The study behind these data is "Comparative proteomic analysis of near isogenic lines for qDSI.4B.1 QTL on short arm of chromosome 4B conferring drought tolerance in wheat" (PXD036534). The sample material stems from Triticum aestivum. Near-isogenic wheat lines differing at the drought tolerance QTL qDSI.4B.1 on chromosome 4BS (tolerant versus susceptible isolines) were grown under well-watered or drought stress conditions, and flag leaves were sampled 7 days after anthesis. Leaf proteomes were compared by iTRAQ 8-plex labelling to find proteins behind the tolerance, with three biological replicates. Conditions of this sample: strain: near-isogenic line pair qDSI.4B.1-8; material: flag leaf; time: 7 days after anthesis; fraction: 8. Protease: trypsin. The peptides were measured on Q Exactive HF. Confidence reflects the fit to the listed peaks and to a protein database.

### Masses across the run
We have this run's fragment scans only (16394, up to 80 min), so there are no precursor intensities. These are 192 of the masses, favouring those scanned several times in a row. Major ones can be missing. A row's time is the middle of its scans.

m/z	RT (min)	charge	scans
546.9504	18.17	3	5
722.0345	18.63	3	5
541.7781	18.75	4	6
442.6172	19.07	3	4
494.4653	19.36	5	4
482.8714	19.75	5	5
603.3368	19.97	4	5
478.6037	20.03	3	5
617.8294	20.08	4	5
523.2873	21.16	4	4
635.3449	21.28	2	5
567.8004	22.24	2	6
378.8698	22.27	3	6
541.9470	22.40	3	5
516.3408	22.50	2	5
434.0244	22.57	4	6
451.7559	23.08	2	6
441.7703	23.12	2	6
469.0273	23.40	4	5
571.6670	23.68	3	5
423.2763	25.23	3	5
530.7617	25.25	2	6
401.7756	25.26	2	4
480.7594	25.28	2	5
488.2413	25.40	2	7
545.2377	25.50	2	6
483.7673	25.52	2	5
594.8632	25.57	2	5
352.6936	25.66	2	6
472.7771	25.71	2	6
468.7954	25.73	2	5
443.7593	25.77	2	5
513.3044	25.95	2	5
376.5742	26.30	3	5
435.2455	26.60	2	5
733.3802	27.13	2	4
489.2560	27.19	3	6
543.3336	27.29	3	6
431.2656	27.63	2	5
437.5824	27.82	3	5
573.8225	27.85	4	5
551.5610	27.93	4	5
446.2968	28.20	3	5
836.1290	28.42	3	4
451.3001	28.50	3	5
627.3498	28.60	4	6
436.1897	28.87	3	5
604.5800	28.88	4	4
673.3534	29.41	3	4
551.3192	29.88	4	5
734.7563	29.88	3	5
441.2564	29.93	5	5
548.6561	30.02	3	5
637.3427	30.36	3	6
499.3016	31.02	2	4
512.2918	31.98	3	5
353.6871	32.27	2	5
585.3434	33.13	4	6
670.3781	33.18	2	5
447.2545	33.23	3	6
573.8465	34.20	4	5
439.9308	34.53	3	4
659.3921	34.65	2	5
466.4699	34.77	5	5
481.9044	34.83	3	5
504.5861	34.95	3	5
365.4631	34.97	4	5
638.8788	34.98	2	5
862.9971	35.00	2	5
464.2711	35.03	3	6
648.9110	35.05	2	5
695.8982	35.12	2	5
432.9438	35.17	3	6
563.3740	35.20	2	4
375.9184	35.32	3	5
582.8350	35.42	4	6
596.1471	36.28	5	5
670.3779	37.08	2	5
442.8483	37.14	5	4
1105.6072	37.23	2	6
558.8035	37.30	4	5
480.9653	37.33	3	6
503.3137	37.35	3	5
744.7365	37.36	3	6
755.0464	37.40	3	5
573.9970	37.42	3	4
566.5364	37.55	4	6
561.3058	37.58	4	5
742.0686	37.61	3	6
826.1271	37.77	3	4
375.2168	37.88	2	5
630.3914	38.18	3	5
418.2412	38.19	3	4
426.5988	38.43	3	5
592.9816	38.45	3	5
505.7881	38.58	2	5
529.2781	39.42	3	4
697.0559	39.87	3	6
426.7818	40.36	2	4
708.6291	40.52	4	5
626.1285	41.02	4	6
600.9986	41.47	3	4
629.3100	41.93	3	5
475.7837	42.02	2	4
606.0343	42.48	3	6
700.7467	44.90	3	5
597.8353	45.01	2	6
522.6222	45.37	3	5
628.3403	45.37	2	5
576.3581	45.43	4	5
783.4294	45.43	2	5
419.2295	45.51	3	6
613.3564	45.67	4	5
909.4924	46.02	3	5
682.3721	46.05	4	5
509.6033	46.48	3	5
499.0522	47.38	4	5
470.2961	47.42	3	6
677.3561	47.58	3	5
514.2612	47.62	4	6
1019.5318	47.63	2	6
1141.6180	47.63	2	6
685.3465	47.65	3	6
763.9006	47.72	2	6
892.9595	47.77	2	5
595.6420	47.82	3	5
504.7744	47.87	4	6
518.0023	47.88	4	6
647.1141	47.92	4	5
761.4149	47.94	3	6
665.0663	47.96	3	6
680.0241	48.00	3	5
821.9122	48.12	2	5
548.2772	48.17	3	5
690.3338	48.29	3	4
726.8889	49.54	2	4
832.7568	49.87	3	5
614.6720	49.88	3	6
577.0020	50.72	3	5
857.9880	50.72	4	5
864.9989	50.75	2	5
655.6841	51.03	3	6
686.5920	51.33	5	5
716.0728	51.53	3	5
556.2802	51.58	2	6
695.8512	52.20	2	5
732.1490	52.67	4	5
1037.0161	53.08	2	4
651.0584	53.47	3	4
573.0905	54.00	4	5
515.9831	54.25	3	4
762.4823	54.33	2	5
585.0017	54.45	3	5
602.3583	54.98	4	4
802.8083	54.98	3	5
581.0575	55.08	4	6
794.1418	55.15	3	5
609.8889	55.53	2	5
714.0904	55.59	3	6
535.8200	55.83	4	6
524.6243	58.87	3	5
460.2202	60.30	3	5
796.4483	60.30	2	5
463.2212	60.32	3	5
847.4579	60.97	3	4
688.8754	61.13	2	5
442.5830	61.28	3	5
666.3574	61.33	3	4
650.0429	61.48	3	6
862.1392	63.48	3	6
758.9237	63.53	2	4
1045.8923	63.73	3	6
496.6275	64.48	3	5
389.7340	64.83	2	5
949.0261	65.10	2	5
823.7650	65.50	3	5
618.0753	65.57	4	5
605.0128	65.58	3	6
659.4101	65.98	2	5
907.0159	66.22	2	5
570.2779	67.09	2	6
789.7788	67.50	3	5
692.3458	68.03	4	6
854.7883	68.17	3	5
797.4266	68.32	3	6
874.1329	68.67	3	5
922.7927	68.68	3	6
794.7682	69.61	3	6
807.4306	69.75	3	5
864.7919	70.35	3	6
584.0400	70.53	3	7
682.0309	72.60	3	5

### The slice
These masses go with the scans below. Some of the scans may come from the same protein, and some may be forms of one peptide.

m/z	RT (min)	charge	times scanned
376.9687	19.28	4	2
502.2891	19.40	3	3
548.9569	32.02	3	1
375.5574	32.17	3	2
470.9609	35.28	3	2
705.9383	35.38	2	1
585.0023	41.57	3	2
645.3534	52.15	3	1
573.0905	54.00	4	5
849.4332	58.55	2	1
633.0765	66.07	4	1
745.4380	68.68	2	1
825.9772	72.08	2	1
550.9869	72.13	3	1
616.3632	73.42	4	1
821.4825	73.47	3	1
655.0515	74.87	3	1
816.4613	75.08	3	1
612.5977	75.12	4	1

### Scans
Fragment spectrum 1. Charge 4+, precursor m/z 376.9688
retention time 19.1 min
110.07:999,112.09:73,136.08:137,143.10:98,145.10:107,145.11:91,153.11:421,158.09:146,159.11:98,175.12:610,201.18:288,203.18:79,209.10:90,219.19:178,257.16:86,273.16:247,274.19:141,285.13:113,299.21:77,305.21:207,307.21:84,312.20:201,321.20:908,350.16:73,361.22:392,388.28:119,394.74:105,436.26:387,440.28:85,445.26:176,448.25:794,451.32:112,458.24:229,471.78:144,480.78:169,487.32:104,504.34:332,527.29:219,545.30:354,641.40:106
Annotation: 110.07 -> immonium H, 112.09 -> immonium R-NH3, 158.09 -> y1-NH3, 175.12 -> y1, 209.10 -> int. AH, 257.16 -> y2-NH3, 273.16 -> y5++, 274.19 -> y2, 285.13 -> int. HF, 305.21 -> cleaved tag, 312.20 -> b3-H2O++, 321.20 -> b3++, 361.22 -> y3, 394.74 -> b4++, 436.26 -> b5-H2O++, 445.26 -> b5++, 448.25 -> y4, 471.78 -> b6-H2O++, 480.78 -> b6++, 487.32 -> b2-NH3, 504.34 -> b2, 527.29 -> y5-H2O, 545.30 -> y5, 641.40 -> b3
Rank 1: (+304.21)-KAHFTAPSSVR
Confidence: medium
Next best: K(+304.21)AHFTAPSSVR (very low)

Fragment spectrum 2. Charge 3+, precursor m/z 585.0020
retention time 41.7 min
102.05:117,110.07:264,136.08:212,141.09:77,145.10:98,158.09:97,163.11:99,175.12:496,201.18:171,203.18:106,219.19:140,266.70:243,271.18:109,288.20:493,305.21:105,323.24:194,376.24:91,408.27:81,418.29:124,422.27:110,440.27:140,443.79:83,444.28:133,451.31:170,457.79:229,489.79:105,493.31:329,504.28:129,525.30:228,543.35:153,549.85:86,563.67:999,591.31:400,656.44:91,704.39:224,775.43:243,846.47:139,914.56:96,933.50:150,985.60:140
Annotation: 102.05 -> immonium E, 158.09 -> y1-NH3, 175.12 -> y1, 271.18 -> y2-NH3, 288.20 -> y2, 489.79 -> b6++, 504.28 -> y4, 525.30 -> b7++, 543.35 -> b2-NH3, 563.67 -> precursor-CH4SO+++, 591.31 -> y5, 656.44 -> b3-NH3, 704.39 -> y6, 775.43 -> y7, 846.47 -> y8, 933.50 -> y9
Rank 1: (+304.21)-RVLM(+15.99)SAALSSELR
Confidence: high

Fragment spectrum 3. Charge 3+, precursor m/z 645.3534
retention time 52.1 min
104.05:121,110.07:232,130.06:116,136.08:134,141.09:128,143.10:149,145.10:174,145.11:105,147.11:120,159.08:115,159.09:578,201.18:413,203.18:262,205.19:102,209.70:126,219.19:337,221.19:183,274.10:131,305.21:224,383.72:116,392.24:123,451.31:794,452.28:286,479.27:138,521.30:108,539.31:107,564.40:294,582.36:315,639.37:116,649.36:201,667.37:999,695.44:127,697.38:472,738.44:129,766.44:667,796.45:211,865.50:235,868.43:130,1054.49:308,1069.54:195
Annotation: 104.05 -> immonium M, 274.10 -> int. SN(+0.98)A, 305.21 -> cleaved tag, 451.31 -> y1, 452.28 -> b1, 521.30 -> b2-H2O, 539.31 -> b2, 582.36 -> y2, 639.37 -> a3, 649.36 -> b3-H2O, 667.37 -> b3, 697.38 -> y3, 738.44 -> a4, 766.44 -> b4, 796.45 -> y4, 865.50 -> b5, 1069.54 -> y7
Rank 1: (+304.21)-FSQVVSN(+0.98)AVDMK(+304.21)
Confidence: fairly high

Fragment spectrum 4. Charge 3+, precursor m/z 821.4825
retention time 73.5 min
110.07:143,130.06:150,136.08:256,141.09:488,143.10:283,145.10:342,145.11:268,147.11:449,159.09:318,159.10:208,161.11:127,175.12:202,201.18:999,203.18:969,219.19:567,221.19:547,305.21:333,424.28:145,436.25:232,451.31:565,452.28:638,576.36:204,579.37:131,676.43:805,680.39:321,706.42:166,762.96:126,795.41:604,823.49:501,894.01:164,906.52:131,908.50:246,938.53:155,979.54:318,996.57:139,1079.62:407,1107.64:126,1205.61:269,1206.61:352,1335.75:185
Annotation: 305.21 -> cleaved tag, 424.28 -> a1, 451.31 -> y1, 452.28 -> b1, 579.37 -> y3, 676.43 -> y4, 680.39 -> b3, 706.42 -> b7++, 762.96 -> b8++, 795.41 -> b4, 823.49 -> y5, 894.01 -> b10++, 908.50 -> b5, 938.53 -> y6, 979.54 -> b6
Rank 1: (+304.21)-FLDDLAK(+304.21)IDFPGAK(+304.21)
Confidence: high

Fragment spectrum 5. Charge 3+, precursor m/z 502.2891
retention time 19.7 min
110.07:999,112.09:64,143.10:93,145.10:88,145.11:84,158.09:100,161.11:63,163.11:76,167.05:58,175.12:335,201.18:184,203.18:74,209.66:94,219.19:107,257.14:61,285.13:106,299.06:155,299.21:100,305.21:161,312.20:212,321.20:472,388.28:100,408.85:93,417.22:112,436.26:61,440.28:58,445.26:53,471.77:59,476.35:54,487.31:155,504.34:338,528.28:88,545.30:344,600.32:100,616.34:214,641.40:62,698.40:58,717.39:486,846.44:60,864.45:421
Annotation: 110.07 -> immonium H, 112.09 -> immonium R-NH3, 158.09 -> y1-NH3, 175.12 -> y1, 257.14 -> int. HF-CO, 285.13 -> int. HF, 305.21 -> cleaved tag, 312.20 -> b3-H2O++, 321.20 -> b3++, 436.26 -> b5-H2O++, 445.26 -> b5++, 471.77 -> b6-H2O++, 476.35 -> a2, 487.31 -> b2-NH3, 504.34 -> b2, 528.28 -> y5-NH3, 545.30 -> y5, 616.34 -> y6, 641.40 -> b3, 717.39 -> y7, 846.44 -> y8-H2O, 864.45 -> y8
Rank 1: (+304.21)-KAHFTAPSSVR
Confidence: medium
Next best: K(+304.21)AHFTAPSSVR (very low)

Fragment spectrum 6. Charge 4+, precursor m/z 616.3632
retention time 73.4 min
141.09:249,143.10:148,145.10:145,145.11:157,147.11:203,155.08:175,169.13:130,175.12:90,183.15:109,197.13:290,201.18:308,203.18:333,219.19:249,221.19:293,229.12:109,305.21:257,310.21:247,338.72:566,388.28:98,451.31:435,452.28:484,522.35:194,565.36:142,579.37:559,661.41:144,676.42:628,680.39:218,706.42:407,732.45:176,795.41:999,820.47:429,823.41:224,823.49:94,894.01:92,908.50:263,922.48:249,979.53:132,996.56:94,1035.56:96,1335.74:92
The same neutral mass as scan 4, in a different charge state and at about the same time. Shared peaks include scan 4's b5, b6, b7++, b10++, y1, y3, y4 and y5.
Annotation: 155.08 -> int. PG, 229.12 -> int. LD, 338.72 -> y4++, 451.31 -> y1, 452.28 -> b1, 522.35 -> y2, 565.36 -> b2, 579.37 -> y3, 661.41 -> int. K(+304.21)ID, 676.42 -> y4, 680.39 -> b3, 706.42 -> b7++, 732.45 -> int. DLAK(+304.21), 795.41 -> b4, 820.47 -> b9++, 823.49 -> y5, 894.01 -> b10++, 908.50 -> b5, 979.53 -> b6
Rank 1: (+304.21)-FLDDLAK(+304.21)IDFPGAK(+304.21)
Confidence: high

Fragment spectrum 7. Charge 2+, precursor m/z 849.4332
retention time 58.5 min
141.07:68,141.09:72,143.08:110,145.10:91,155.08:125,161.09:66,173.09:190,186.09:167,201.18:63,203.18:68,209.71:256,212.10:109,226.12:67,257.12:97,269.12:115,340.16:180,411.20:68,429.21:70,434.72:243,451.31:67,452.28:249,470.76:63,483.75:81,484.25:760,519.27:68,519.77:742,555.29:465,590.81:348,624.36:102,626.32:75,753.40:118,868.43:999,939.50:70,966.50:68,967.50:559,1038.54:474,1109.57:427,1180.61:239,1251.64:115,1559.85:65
Annotation: 143.08 -> y2-H2O, 145.10 -> int. TA-CO, 155.08 -> int. TA-H2O, 161.09 -> y2, 173.09 -> int. TA, 186.09 -> int. AGG, 257.12 -> int. AAGG, 429.21 -> y6-H2O, 452.28 -> b1, 624.36 -> b3, 753.40 -> b4, 868.43 -> b5, 939.50 -> a6, 967.50 -> b6, 1038.54 -> b7, 1109.57 -> b8, 1180.61 -> b9, 1251.64 -> b10
Rank 1: (+304.21)-FTAEDVAAAAGGATAA
Confidence: high

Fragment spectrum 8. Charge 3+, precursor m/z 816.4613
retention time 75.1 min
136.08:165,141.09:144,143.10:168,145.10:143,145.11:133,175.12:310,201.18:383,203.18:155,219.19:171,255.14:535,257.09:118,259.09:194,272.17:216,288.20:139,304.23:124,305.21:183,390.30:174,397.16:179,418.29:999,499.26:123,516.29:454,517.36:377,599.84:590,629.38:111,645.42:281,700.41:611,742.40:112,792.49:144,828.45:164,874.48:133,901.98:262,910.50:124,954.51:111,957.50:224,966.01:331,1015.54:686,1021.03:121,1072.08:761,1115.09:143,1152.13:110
Annotation: 175.12 -> y1, 255.14 -> y2-NH3, 272.17 -> y2, 305.21 -> cleaved tag, 390.30 -> a1, 418.29 -> b1, 499.26 -> y4-NH3, 516.29 -> y4, 517.36 -> b2, 599.84 -> y10++, 629.38 -> y5, 645.42 -> b3, 700.41 -> y6, 742.40 -> y13++, 792.49 -> b4, 828.45 -> y15++, 874.48 -> b13++, 901.98 -> y16++, 954.51 -> y8-NH3, 957.50 -> y17-NH3++, 966.01 -> y17++, 1015.54 -> y18++
Rank 1: (+304.21)-LVQFATGIDNIRDAIPFPR
Confidence: high

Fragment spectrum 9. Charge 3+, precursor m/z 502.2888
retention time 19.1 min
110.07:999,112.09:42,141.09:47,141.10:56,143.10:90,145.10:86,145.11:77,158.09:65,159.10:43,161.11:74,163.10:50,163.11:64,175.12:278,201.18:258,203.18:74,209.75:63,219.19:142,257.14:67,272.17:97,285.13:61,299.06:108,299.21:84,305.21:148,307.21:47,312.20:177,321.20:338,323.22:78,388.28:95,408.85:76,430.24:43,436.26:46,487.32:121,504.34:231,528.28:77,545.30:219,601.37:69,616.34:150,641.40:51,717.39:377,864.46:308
Annotation: 110.07 -> immonium H, 112.09 -> immonium R-NH3, 158.09 -> y1-NH3, 175.12 -> y1, 257.14 -> int. HF-CO, 285.13 -> int. HF, 305.21 -> cleaved tag, 312.20 -> b3-H2O++, 321.20 -> b3++, 430.24 -> y4-H2O, 436.26 -> b5-H2O++, 487.32 -> b2-NH3, 504.34 -> b2, 528.28 -> y5-NH3, 545.30 -> y5, 616.34 -> y6, 641.40 -> b3, 717.39 -> y7, 864.46 -> y8
Rank 1: (+304.21)-KAHFTAPSSVR
Confidence: medium
Next best: K(+304.21)AHFTAPSSVR (very low)

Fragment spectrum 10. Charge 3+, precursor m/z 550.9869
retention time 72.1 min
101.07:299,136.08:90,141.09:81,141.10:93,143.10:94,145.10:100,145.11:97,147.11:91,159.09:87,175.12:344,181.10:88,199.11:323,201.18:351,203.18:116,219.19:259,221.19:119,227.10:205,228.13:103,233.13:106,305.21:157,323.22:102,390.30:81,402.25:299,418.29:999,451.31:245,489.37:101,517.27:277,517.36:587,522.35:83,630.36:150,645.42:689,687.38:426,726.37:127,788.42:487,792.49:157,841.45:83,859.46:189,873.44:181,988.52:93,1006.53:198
Relative to scan 8, the neutral mass is about 796.42 Da lighter. The peaks in common include that scan's b1, b2, b3, b4 and y1.
Annotation: 101.07 -> immonium Q, 175.12 -> y1, 228.13 -> int. VQ, 390.30 -> a1, 402.25 -> y3, 418.29 -> b1, 489.37 -> a2, 517.27 -> y4, 517.36 -> b2, 630.36 -> y5, 645.42 -> b3, 687.38 -> y6, 788.42 -> y7, 792.49 -> b4, 841.45 -> y8-H2O, 859.46 -> y8, 988.52 -> y9-H2O, 1006.53 -> y9
Rank 1: (+304.21)-LVQFATGIDNIR
Confidence: high

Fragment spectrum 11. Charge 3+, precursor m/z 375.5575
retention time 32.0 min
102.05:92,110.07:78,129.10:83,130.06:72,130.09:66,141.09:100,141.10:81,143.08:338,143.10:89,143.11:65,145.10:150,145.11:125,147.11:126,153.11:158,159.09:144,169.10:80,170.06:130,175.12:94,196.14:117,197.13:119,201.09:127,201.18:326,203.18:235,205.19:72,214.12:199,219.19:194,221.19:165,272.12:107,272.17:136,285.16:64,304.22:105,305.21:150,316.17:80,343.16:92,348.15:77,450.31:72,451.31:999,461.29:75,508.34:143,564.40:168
Annotation: 102.05 -> immonium E, 143.08 -> b2, 214.12 -> b3, 272.12 -> int. AAE, 285.16 -> b4, 343.16 -> int. AAAE, 348.15 -> int. AEF, 451.31 -> y1, 564.40 -> y2
Rank 1: AAAAEFLK(+304.21)
Confidence: high

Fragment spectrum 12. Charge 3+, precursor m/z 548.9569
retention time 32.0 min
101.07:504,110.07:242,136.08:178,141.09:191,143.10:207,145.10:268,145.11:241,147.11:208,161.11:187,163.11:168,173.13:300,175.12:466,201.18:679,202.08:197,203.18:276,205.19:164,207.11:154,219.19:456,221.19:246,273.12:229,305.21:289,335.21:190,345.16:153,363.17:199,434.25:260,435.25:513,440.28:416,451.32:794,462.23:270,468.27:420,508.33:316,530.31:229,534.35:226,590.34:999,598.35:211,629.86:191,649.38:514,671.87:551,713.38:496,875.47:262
Annotation: 101.07 -> immonium Q, 207.11 -> a2, 305.21 -> cleaved tag, 345.16 -> b3-H2O, 363.17 -> b3, 451.32 -> y1, 462.23 -> b4, 534.35 -> y2-CH4SO, 598.35 -> y2, 649.38 -> y3-CH4SO, 713.38 -> y3
Rank 1: FSQVVSNAVDM(+15.99)K(+304.21)
Confidence: fairly high

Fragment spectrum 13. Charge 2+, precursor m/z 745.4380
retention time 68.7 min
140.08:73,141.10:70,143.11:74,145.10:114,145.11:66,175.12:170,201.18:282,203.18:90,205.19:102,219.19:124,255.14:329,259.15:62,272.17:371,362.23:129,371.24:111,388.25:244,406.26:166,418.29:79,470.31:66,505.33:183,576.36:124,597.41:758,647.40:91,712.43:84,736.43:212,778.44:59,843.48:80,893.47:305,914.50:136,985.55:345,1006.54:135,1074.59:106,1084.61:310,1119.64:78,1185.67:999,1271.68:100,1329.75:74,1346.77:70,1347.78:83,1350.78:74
Annotation: 175.12 -> y1, 255.14 -> y2-NH3, 272.17 -> y2, 371.24 -> y3, 406.26 -> b1, 505.33 -> b2, 576.36 -> b3, 597.41 -> y5, 647.40 -> b4, 712.43 -> y6, 736.43 -> precursor-H2O++, 778.44 -> b5, 843.48 -> y7, 893.47 -> b6, 914.50 -> y8, 985.55 -> y9, 1006.54 -> b7, 1084.61 -> y10, 1119.64 -> b8
Rank 1: (+304.21)-TVAAMDLLVPR
Confidence: high

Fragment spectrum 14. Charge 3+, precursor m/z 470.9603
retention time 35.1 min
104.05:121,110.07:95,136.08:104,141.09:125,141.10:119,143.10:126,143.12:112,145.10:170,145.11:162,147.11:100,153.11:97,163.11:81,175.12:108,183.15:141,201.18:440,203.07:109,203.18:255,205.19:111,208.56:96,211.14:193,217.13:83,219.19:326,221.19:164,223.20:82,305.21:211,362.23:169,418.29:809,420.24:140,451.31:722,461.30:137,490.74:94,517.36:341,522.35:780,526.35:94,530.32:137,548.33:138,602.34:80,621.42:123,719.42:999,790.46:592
Annotation: 203.07 -> int. SD, 305.21 -> cleaved tag, 418.29 -> b1, 451.31 -> y1, 517.36 -> b2, 522.35 -> y2, 621.42 -> y3, 719.42 -> b4, 790.46 -> b5
Rank 1: (+304.21)-LVSDAVAK(+304.21)
Confidence: medium

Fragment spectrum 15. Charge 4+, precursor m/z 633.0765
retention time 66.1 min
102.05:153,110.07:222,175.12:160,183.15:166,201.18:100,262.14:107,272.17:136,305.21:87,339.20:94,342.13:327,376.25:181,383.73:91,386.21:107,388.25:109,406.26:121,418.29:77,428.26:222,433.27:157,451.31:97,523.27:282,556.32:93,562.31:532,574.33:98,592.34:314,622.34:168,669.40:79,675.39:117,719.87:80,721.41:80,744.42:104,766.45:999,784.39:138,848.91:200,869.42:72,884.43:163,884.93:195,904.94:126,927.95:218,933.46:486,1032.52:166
Annotation: 102.05 -> immonium E, 110.07 -> immonium H, 175.12 -> y1, 262.14 -> y4++, 272.17 -> y2, 376.25 -> b1, 386.21 -> y3, 433.27 -> b2, 523.27 -> y4, 562.31 -> b3, 622.34 -> y5, 675.39 -> b4, 719.87 -> y12++, 721.41 -> y6, 744.42 -> b5-H2O, 784.39 -> y13++, 848.91 -> y14++, 869.42 -> b13++, 884.43 -> y15++, 884.93 -> y15++ 13C, 904.94 -> b14++, 927.95 -> y16++
Rank 1: (+304.21)-AGELSAEEMDRLMAVVHNPR
Confidence: high
Probably co-isolated: (+304.21)-TWPEDVVPLQPVGR (3+, m/z 633.02): 428.26 -> y4, 556.32 -> y5, 592.34 -> b2, 669.40 -> y6, 766.45 -> y7, 933.46 -> b5, 1032.52 -> b6

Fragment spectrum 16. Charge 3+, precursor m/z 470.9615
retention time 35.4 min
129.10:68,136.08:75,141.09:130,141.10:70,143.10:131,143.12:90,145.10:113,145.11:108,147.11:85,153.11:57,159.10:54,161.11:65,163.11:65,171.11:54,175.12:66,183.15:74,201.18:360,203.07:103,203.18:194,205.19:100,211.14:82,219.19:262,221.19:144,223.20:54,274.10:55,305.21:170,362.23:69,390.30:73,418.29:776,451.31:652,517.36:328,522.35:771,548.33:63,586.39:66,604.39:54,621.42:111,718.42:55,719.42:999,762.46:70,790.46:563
Annotation: 143.12 -> int. AV-CO, 171.11 -> int. AV, 203.07 -> int. SD, 274.10 -> int. SDA, 305.21 -> cleaved tag, 390.30 -> a1, 418.29 -> b1, 451.31 -> y1, 517.36 -> b2, 522.35 -> y2, 586.39 -> b3-H2O, 604.39 -> b3, 621.42 -> y3, 719.42 -> b4, 762.46 -> a5, 790.46 -> b5
Rank 1: (+304.21)-LVSDAVAK(+304.21)
Confidence: fairly high

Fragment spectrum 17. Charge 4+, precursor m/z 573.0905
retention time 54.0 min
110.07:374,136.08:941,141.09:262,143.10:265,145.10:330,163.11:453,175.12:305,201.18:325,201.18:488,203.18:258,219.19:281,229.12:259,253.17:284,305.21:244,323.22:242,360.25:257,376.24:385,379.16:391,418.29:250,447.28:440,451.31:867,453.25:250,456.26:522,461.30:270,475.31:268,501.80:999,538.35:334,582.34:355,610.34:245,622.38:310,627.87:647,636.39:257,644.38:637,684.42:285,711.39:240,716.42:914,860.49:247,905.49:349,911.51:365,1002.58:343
Annotation: no ion series assigned
Rank 1: none found

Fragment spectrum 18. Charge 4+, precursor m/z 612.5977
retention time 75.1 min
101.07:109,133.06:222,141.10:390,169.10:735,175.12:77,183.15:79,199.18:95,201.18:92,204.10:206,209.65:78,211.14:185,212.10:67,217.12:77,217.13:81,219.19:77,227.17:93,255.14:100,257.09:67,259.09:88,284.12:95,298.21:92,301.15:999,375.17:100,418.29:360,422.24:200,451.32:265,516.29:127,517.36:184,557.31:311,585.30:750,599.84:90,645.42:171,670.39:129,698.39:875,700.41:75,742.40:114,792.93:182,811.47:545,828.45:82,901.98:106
Same neutral mass as scan 8, at another charge and at about the same time. Shared peaks include that scan's b3, y1, y4, y6, y10++, y13++, y15++ and y16++.
Annotation: 101.07 -> immonium Q, 175.12 -> y1, 255.14 -> y2-NH3, 418.29 -> b1, 516.29 -> y4, 517.36 -> b2, 599.84 -> y10++, 645.42 -> b3, 700.41 -> y6, 742.40 -> y13++, 792.93 -> y14++, 828.45 -> y15++, 901.98 -> y16++
Rank 1: (+304.21)-LVQFATGIDNIRDAIPFPR
Confidence: high

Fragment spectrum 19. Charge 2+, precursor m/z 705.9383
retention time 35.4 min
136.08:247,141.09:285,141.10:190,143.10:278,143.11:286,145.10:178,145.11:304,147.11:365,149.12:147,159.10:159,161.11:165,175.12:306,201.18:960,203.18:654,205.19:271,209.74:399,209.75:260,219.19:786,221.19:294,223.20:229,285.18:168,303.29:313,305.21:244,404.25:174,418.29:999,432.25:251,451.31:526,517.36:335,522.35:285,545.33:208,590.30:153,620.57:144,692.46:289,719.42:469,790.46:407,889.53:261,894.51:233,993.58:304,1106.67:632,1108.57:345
The same neutral mass as scan 16, at another charge and at about the same time. The peaks in common include scan 16's b1, b2, b4, b5, y1 and y2.
Annotation: 305.21 -> cleaved tag, 404.25 -> y5++, 418.29 -> b1, 451.31 -> y1, 517.36 -> b2, 522.35 -> y2, 692.46 -> y4, 719.42 -> b4, 790.46 -> b5, 889.53 -> b6, 894.51 -> y6, 993.58 -> y7
Rank 1: (+304.21)-LVSDAVAK(+304.21)
Confidence: fairly high

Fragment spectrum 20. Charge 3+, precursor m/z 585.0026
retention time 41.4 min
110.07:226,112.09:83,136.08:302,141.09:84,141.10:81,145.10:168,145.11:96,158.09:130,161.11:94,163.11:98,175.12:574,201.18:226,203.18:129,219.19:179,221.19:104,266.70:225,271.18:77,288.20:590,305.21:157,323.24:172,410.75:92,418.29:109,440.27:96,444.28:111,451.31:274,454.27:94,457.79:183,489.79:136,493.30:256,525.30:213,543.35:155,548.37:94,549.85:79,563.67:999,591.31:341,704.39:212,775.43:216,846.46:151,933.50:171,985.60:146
The same precursor as scan 2 and at about the same time. Shared peaks include scan 2's b7++, y1, y2, y5, y6, y7, y8 and y9.
Annotation: 112.09 -> immonium R-NH3, 158.09 -> y1-NH3, 175.12 -> y1, 271.18 -> y2-NH3, 288.20 -> y2, 305.21 -> cleaved tag, 410.75 -> b4++, 454.27 -> b5++, 489.79 -> b6++, 525.30 -> b7++, 543.35 -> b2-NH3, 563.67 -> precursor-CH4SO+++, 591.31 -> y5, 704.39 -> y6, 775.43 -> y7, 846.46 -> y8, 933.50 -> y9, 985.60 -> b7-CH4SO
Rank 1: (+304.21)-RVLM(+15.99)SAALSSELR
Confidence: high

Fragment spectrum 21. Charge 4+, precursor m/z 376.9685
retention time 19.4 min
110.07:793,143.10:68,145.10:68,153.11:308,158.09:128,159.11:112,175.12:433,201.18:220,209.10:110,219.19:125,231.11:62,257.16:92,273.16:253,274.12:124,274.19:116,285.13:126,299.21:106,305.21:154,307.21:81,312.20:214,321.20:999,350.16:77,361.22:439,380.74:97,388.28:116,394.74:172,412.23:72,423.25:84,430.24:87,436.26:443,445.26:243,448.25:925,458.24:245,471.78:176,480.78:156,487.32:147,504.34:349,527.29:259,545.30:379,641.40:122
Annotation: 110.07 -> immonium H, 158.09 -> y1-NH3, 175.12 -> y1, 209.10 -> int. AH, 257.16 -> y2-NH3, 273.16 -> y5++, 274.19 -> y2, 285.13 -> int. HF, 305.21 -> cleaved tag, 312.20 -> b3-H2O++, 321.20 -> b3++, 361.22 -> y3, 394.74 -> b4++, 430.24 -> y4-H2O, 436.26 -> b5-H2O++, 445.26 -> b5++, 448.25 -> y4, 471.78 -> b6-H2O++, 480.78 -> b6++, 487.32 -> b2-NH3, 504.34 -> b2, 527.29 -> y5-H2O, 545.30 -> y5, 641.40 -> b3
Rank 1: (+304.21)-KAHFTAPSSVR
Confidence: low
Next best: K(+304.21)AHFTAPSSVR (low)

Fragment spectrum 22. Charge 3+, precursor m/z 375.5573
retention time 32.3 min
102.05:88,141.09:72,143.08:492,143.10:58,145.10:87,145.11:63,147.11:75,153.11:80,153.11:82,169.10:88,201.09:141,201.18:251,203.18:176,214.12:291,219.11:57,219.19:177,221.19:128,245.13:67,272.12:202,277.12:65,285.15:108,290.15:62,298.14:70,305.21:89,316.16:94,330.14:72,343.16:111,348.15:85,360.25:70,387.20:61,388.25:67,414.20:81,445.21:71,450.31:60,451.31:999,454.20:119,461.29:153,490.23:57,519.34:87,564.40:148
Same precursor as scan 11 and at about the same time. The peaks in common include scan 11's b2, b3, b4, y1 and y2.
Annotation: 102.05 -> immonium E, 143.08 -> b2, 214.12 -> b3, 272.12 -> int. AAE, 285.15 -> b4, 305.21 -> cleaved tag, 330.14 -> int. AEF-H2O, 343.16 -> int. AAAE, 348.15 -> int. AEF, 414.20 -> b5, 451.31 -> y1, 564.40 -> y2
Rank 1: AAAAEFLK(+304.21)
Confidence: high

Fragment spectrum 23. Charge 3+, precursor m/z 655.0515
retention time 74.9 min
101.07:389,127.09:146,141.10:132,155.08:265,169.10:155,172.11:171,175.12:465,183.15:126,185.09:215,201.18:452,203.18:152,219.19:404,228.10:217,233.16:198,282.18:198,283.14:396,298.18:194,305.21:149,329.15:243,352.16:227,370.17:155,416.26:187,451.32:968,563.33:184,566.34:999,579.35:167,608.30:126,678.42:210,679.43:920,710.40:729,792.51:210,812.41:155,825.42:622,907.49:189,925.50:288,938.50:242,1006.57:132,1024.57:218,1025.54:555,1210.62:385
Annotation: 228.10 -> b3-H2O, 282.18 -> int. PAI, 298.18 -> int. PLS, 305.21 -> cleaved tag, 329.15 -> b4-H2O, 451.32 -> y1, 566.34 -> y2, 579.35 -> int. PLSPAI, 679.43 -> y3, 792.51 -> y4, 812.41 -> b9, 907.49 -> b10-H2O, 925.50 -> b10, 1024.57 -> b11
Rank 1: SGTTPLSPAIVFILDK(+304.21)
Confidence: fairly high

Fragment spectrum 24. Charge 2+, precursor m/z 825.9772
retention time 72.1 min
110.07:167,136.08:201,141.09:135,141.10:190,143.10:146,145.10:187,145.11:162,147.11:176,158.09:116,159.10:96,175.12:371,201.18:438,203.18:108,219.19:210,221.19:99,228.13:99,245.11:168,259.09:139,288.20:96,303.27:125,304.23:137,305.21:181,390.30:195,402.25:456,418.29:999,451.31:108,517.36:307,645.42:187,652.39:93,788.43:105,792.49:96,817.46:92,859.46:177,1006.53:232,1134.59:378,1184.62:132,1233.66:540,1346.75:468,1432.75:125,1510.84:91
Same neutral mass as scan 10, in a different charge state and at about the same time. Shared peaks include scan 10's b2, b3, b4, y1, y3, y7, y8 and y9.
Annotation: 158.09 -> y1-NH3, 175.12 -> y1, 228.13 -> int. VQ, 288.20 -> y2, 305.21 -> cleaved tag, 390.30 -> a1, 402.25 -> y3, 418.29 -> b1, 517.36 -> b2, 645.42 -> b3, 788.43 -> y7, 792.49 -> b4, 817.46 -> precursor-NH3++, 859.46 -> y8, 1006.53 -> y9, 1134.59 -> y10, 1233.66 -> y11
Rank 1: (+304.21)-LVQFATGIDNIR
Confidence: high

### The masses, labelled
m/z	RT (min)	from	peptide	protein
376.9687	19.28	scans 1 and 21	(+304.21)-KAHFTAPSSVR (site uncertain)	KOW domain-containing protein (W5D739)
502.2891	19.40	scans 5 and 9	(+304.21)-KAHFTAPSSVR (site uncertain)	KOW domain-containing protein (W5D739)
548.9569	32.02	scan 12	FSQVVSNAVDM(+15.99)K(+304.21)	Uncharacterized protein (A0A7H4LPC2)
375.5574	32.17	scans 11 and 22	AAAAEFLK(+304.21)	Salt stress root protein RS1 (A0A3B6EFP8)
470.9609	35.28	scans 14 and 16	(+304.21)-LVSDAVAK(+304.21)	Salt stress root protein RS1 (A0A3B6EFP8)
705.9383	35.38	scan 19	(+304.21)-LVSDAVAK(+304.21)	Salt stress root protein RS1 (A0A3B6EFP8)
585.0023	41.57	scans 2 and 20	(+304.21)-RVLM(+15.99)SAALSSELR	KOW domain-containing protein (W5D739)
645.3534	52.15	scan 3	(+304.21)-FSQVVSN(+0.98)AVDMK(+304.21)	Uncharacterized protein (A0A7H4LPC2)
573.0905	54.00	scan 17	not assigned	-
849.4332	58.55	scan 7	(+304.21)-FTAEDVAAAAGGATAA	KOW domain-containing protein (W5D739)
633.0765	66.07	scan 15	(+304.21)-AGELSAEEMDRLMAVVHNPR	Uncharacterized protein (A0A7H4LPC2)
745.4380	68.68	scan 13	(+304.21)-TVAAMDLLVPR	asparagine--tRNA ligase (A0A3B6C4Q0)
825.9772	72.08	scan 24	(+304.21)-LVQFATGIDNIR	asparagine--tRNA ligase (A0A3B6C4Q0)
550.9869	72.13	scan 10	(+304.21)-LVQFATGIDNIR	asparagine--tRNA ligase (A0A3B6C4Q0)
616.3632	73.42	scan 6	(+304.21)-FLDDLAK(+304.21)IDFPGAK(+304.21)	Salt stress root protein RS1 (A0A3B6EFP8)
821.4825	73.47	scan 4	(+304.21)-FLDDLAK(+304.21)IDFPGAK(+304.21)	Salt stress root protein RS1 (A0A3B6EFP8)
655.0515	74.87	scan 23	SGTTPLSPAIVFILDK(+304.21)	Salt stress root protein RS1 (A0A3B6EFP8)
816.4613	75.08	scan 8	(+304.21)-LVQFATGIDNIRDAIPFPR	asparagine--tRNA ligase (A0A3B6C4Q0)
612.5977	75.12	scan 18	(+304.21)-LVQFATGIDNIRDAIPFPR	asparagine--tRNA ligase (A0A3B6C4Q0)

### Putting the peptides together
- Scans 1, 2, 5, 7, 9, 20 and 21: 3 peptides of KOW domain-containing protein (LOC123069181, W5D739). These scans cover residues 16-39 and 134-149 of its 157 residues.
- Scans 3, 12 and 15: 2 peptides of Uncharacterized protein (CAMPLR22A2D_LOCUS5093, A0A7H4LPC2). These scans cover residues 56-75 and 95-106 of its 160 residues.
- Scans 4, 6, 11, 16, 19, 22 and 23: 4 peptides of Salt stress root protein RS1 (LOC123060814, A0A3B6EFP8). These scans cover residues 24-31 and 86-123 of its 209 residues. Scan 14 may belong here too.
- Scans 8, 10, 13, 18 and 24: 3 peptides of asparagine--tRNA ligase (LOC123044818, A0A3B6C4Q0). These scans cover residues 446-456 and 511-529 of its 536 residues.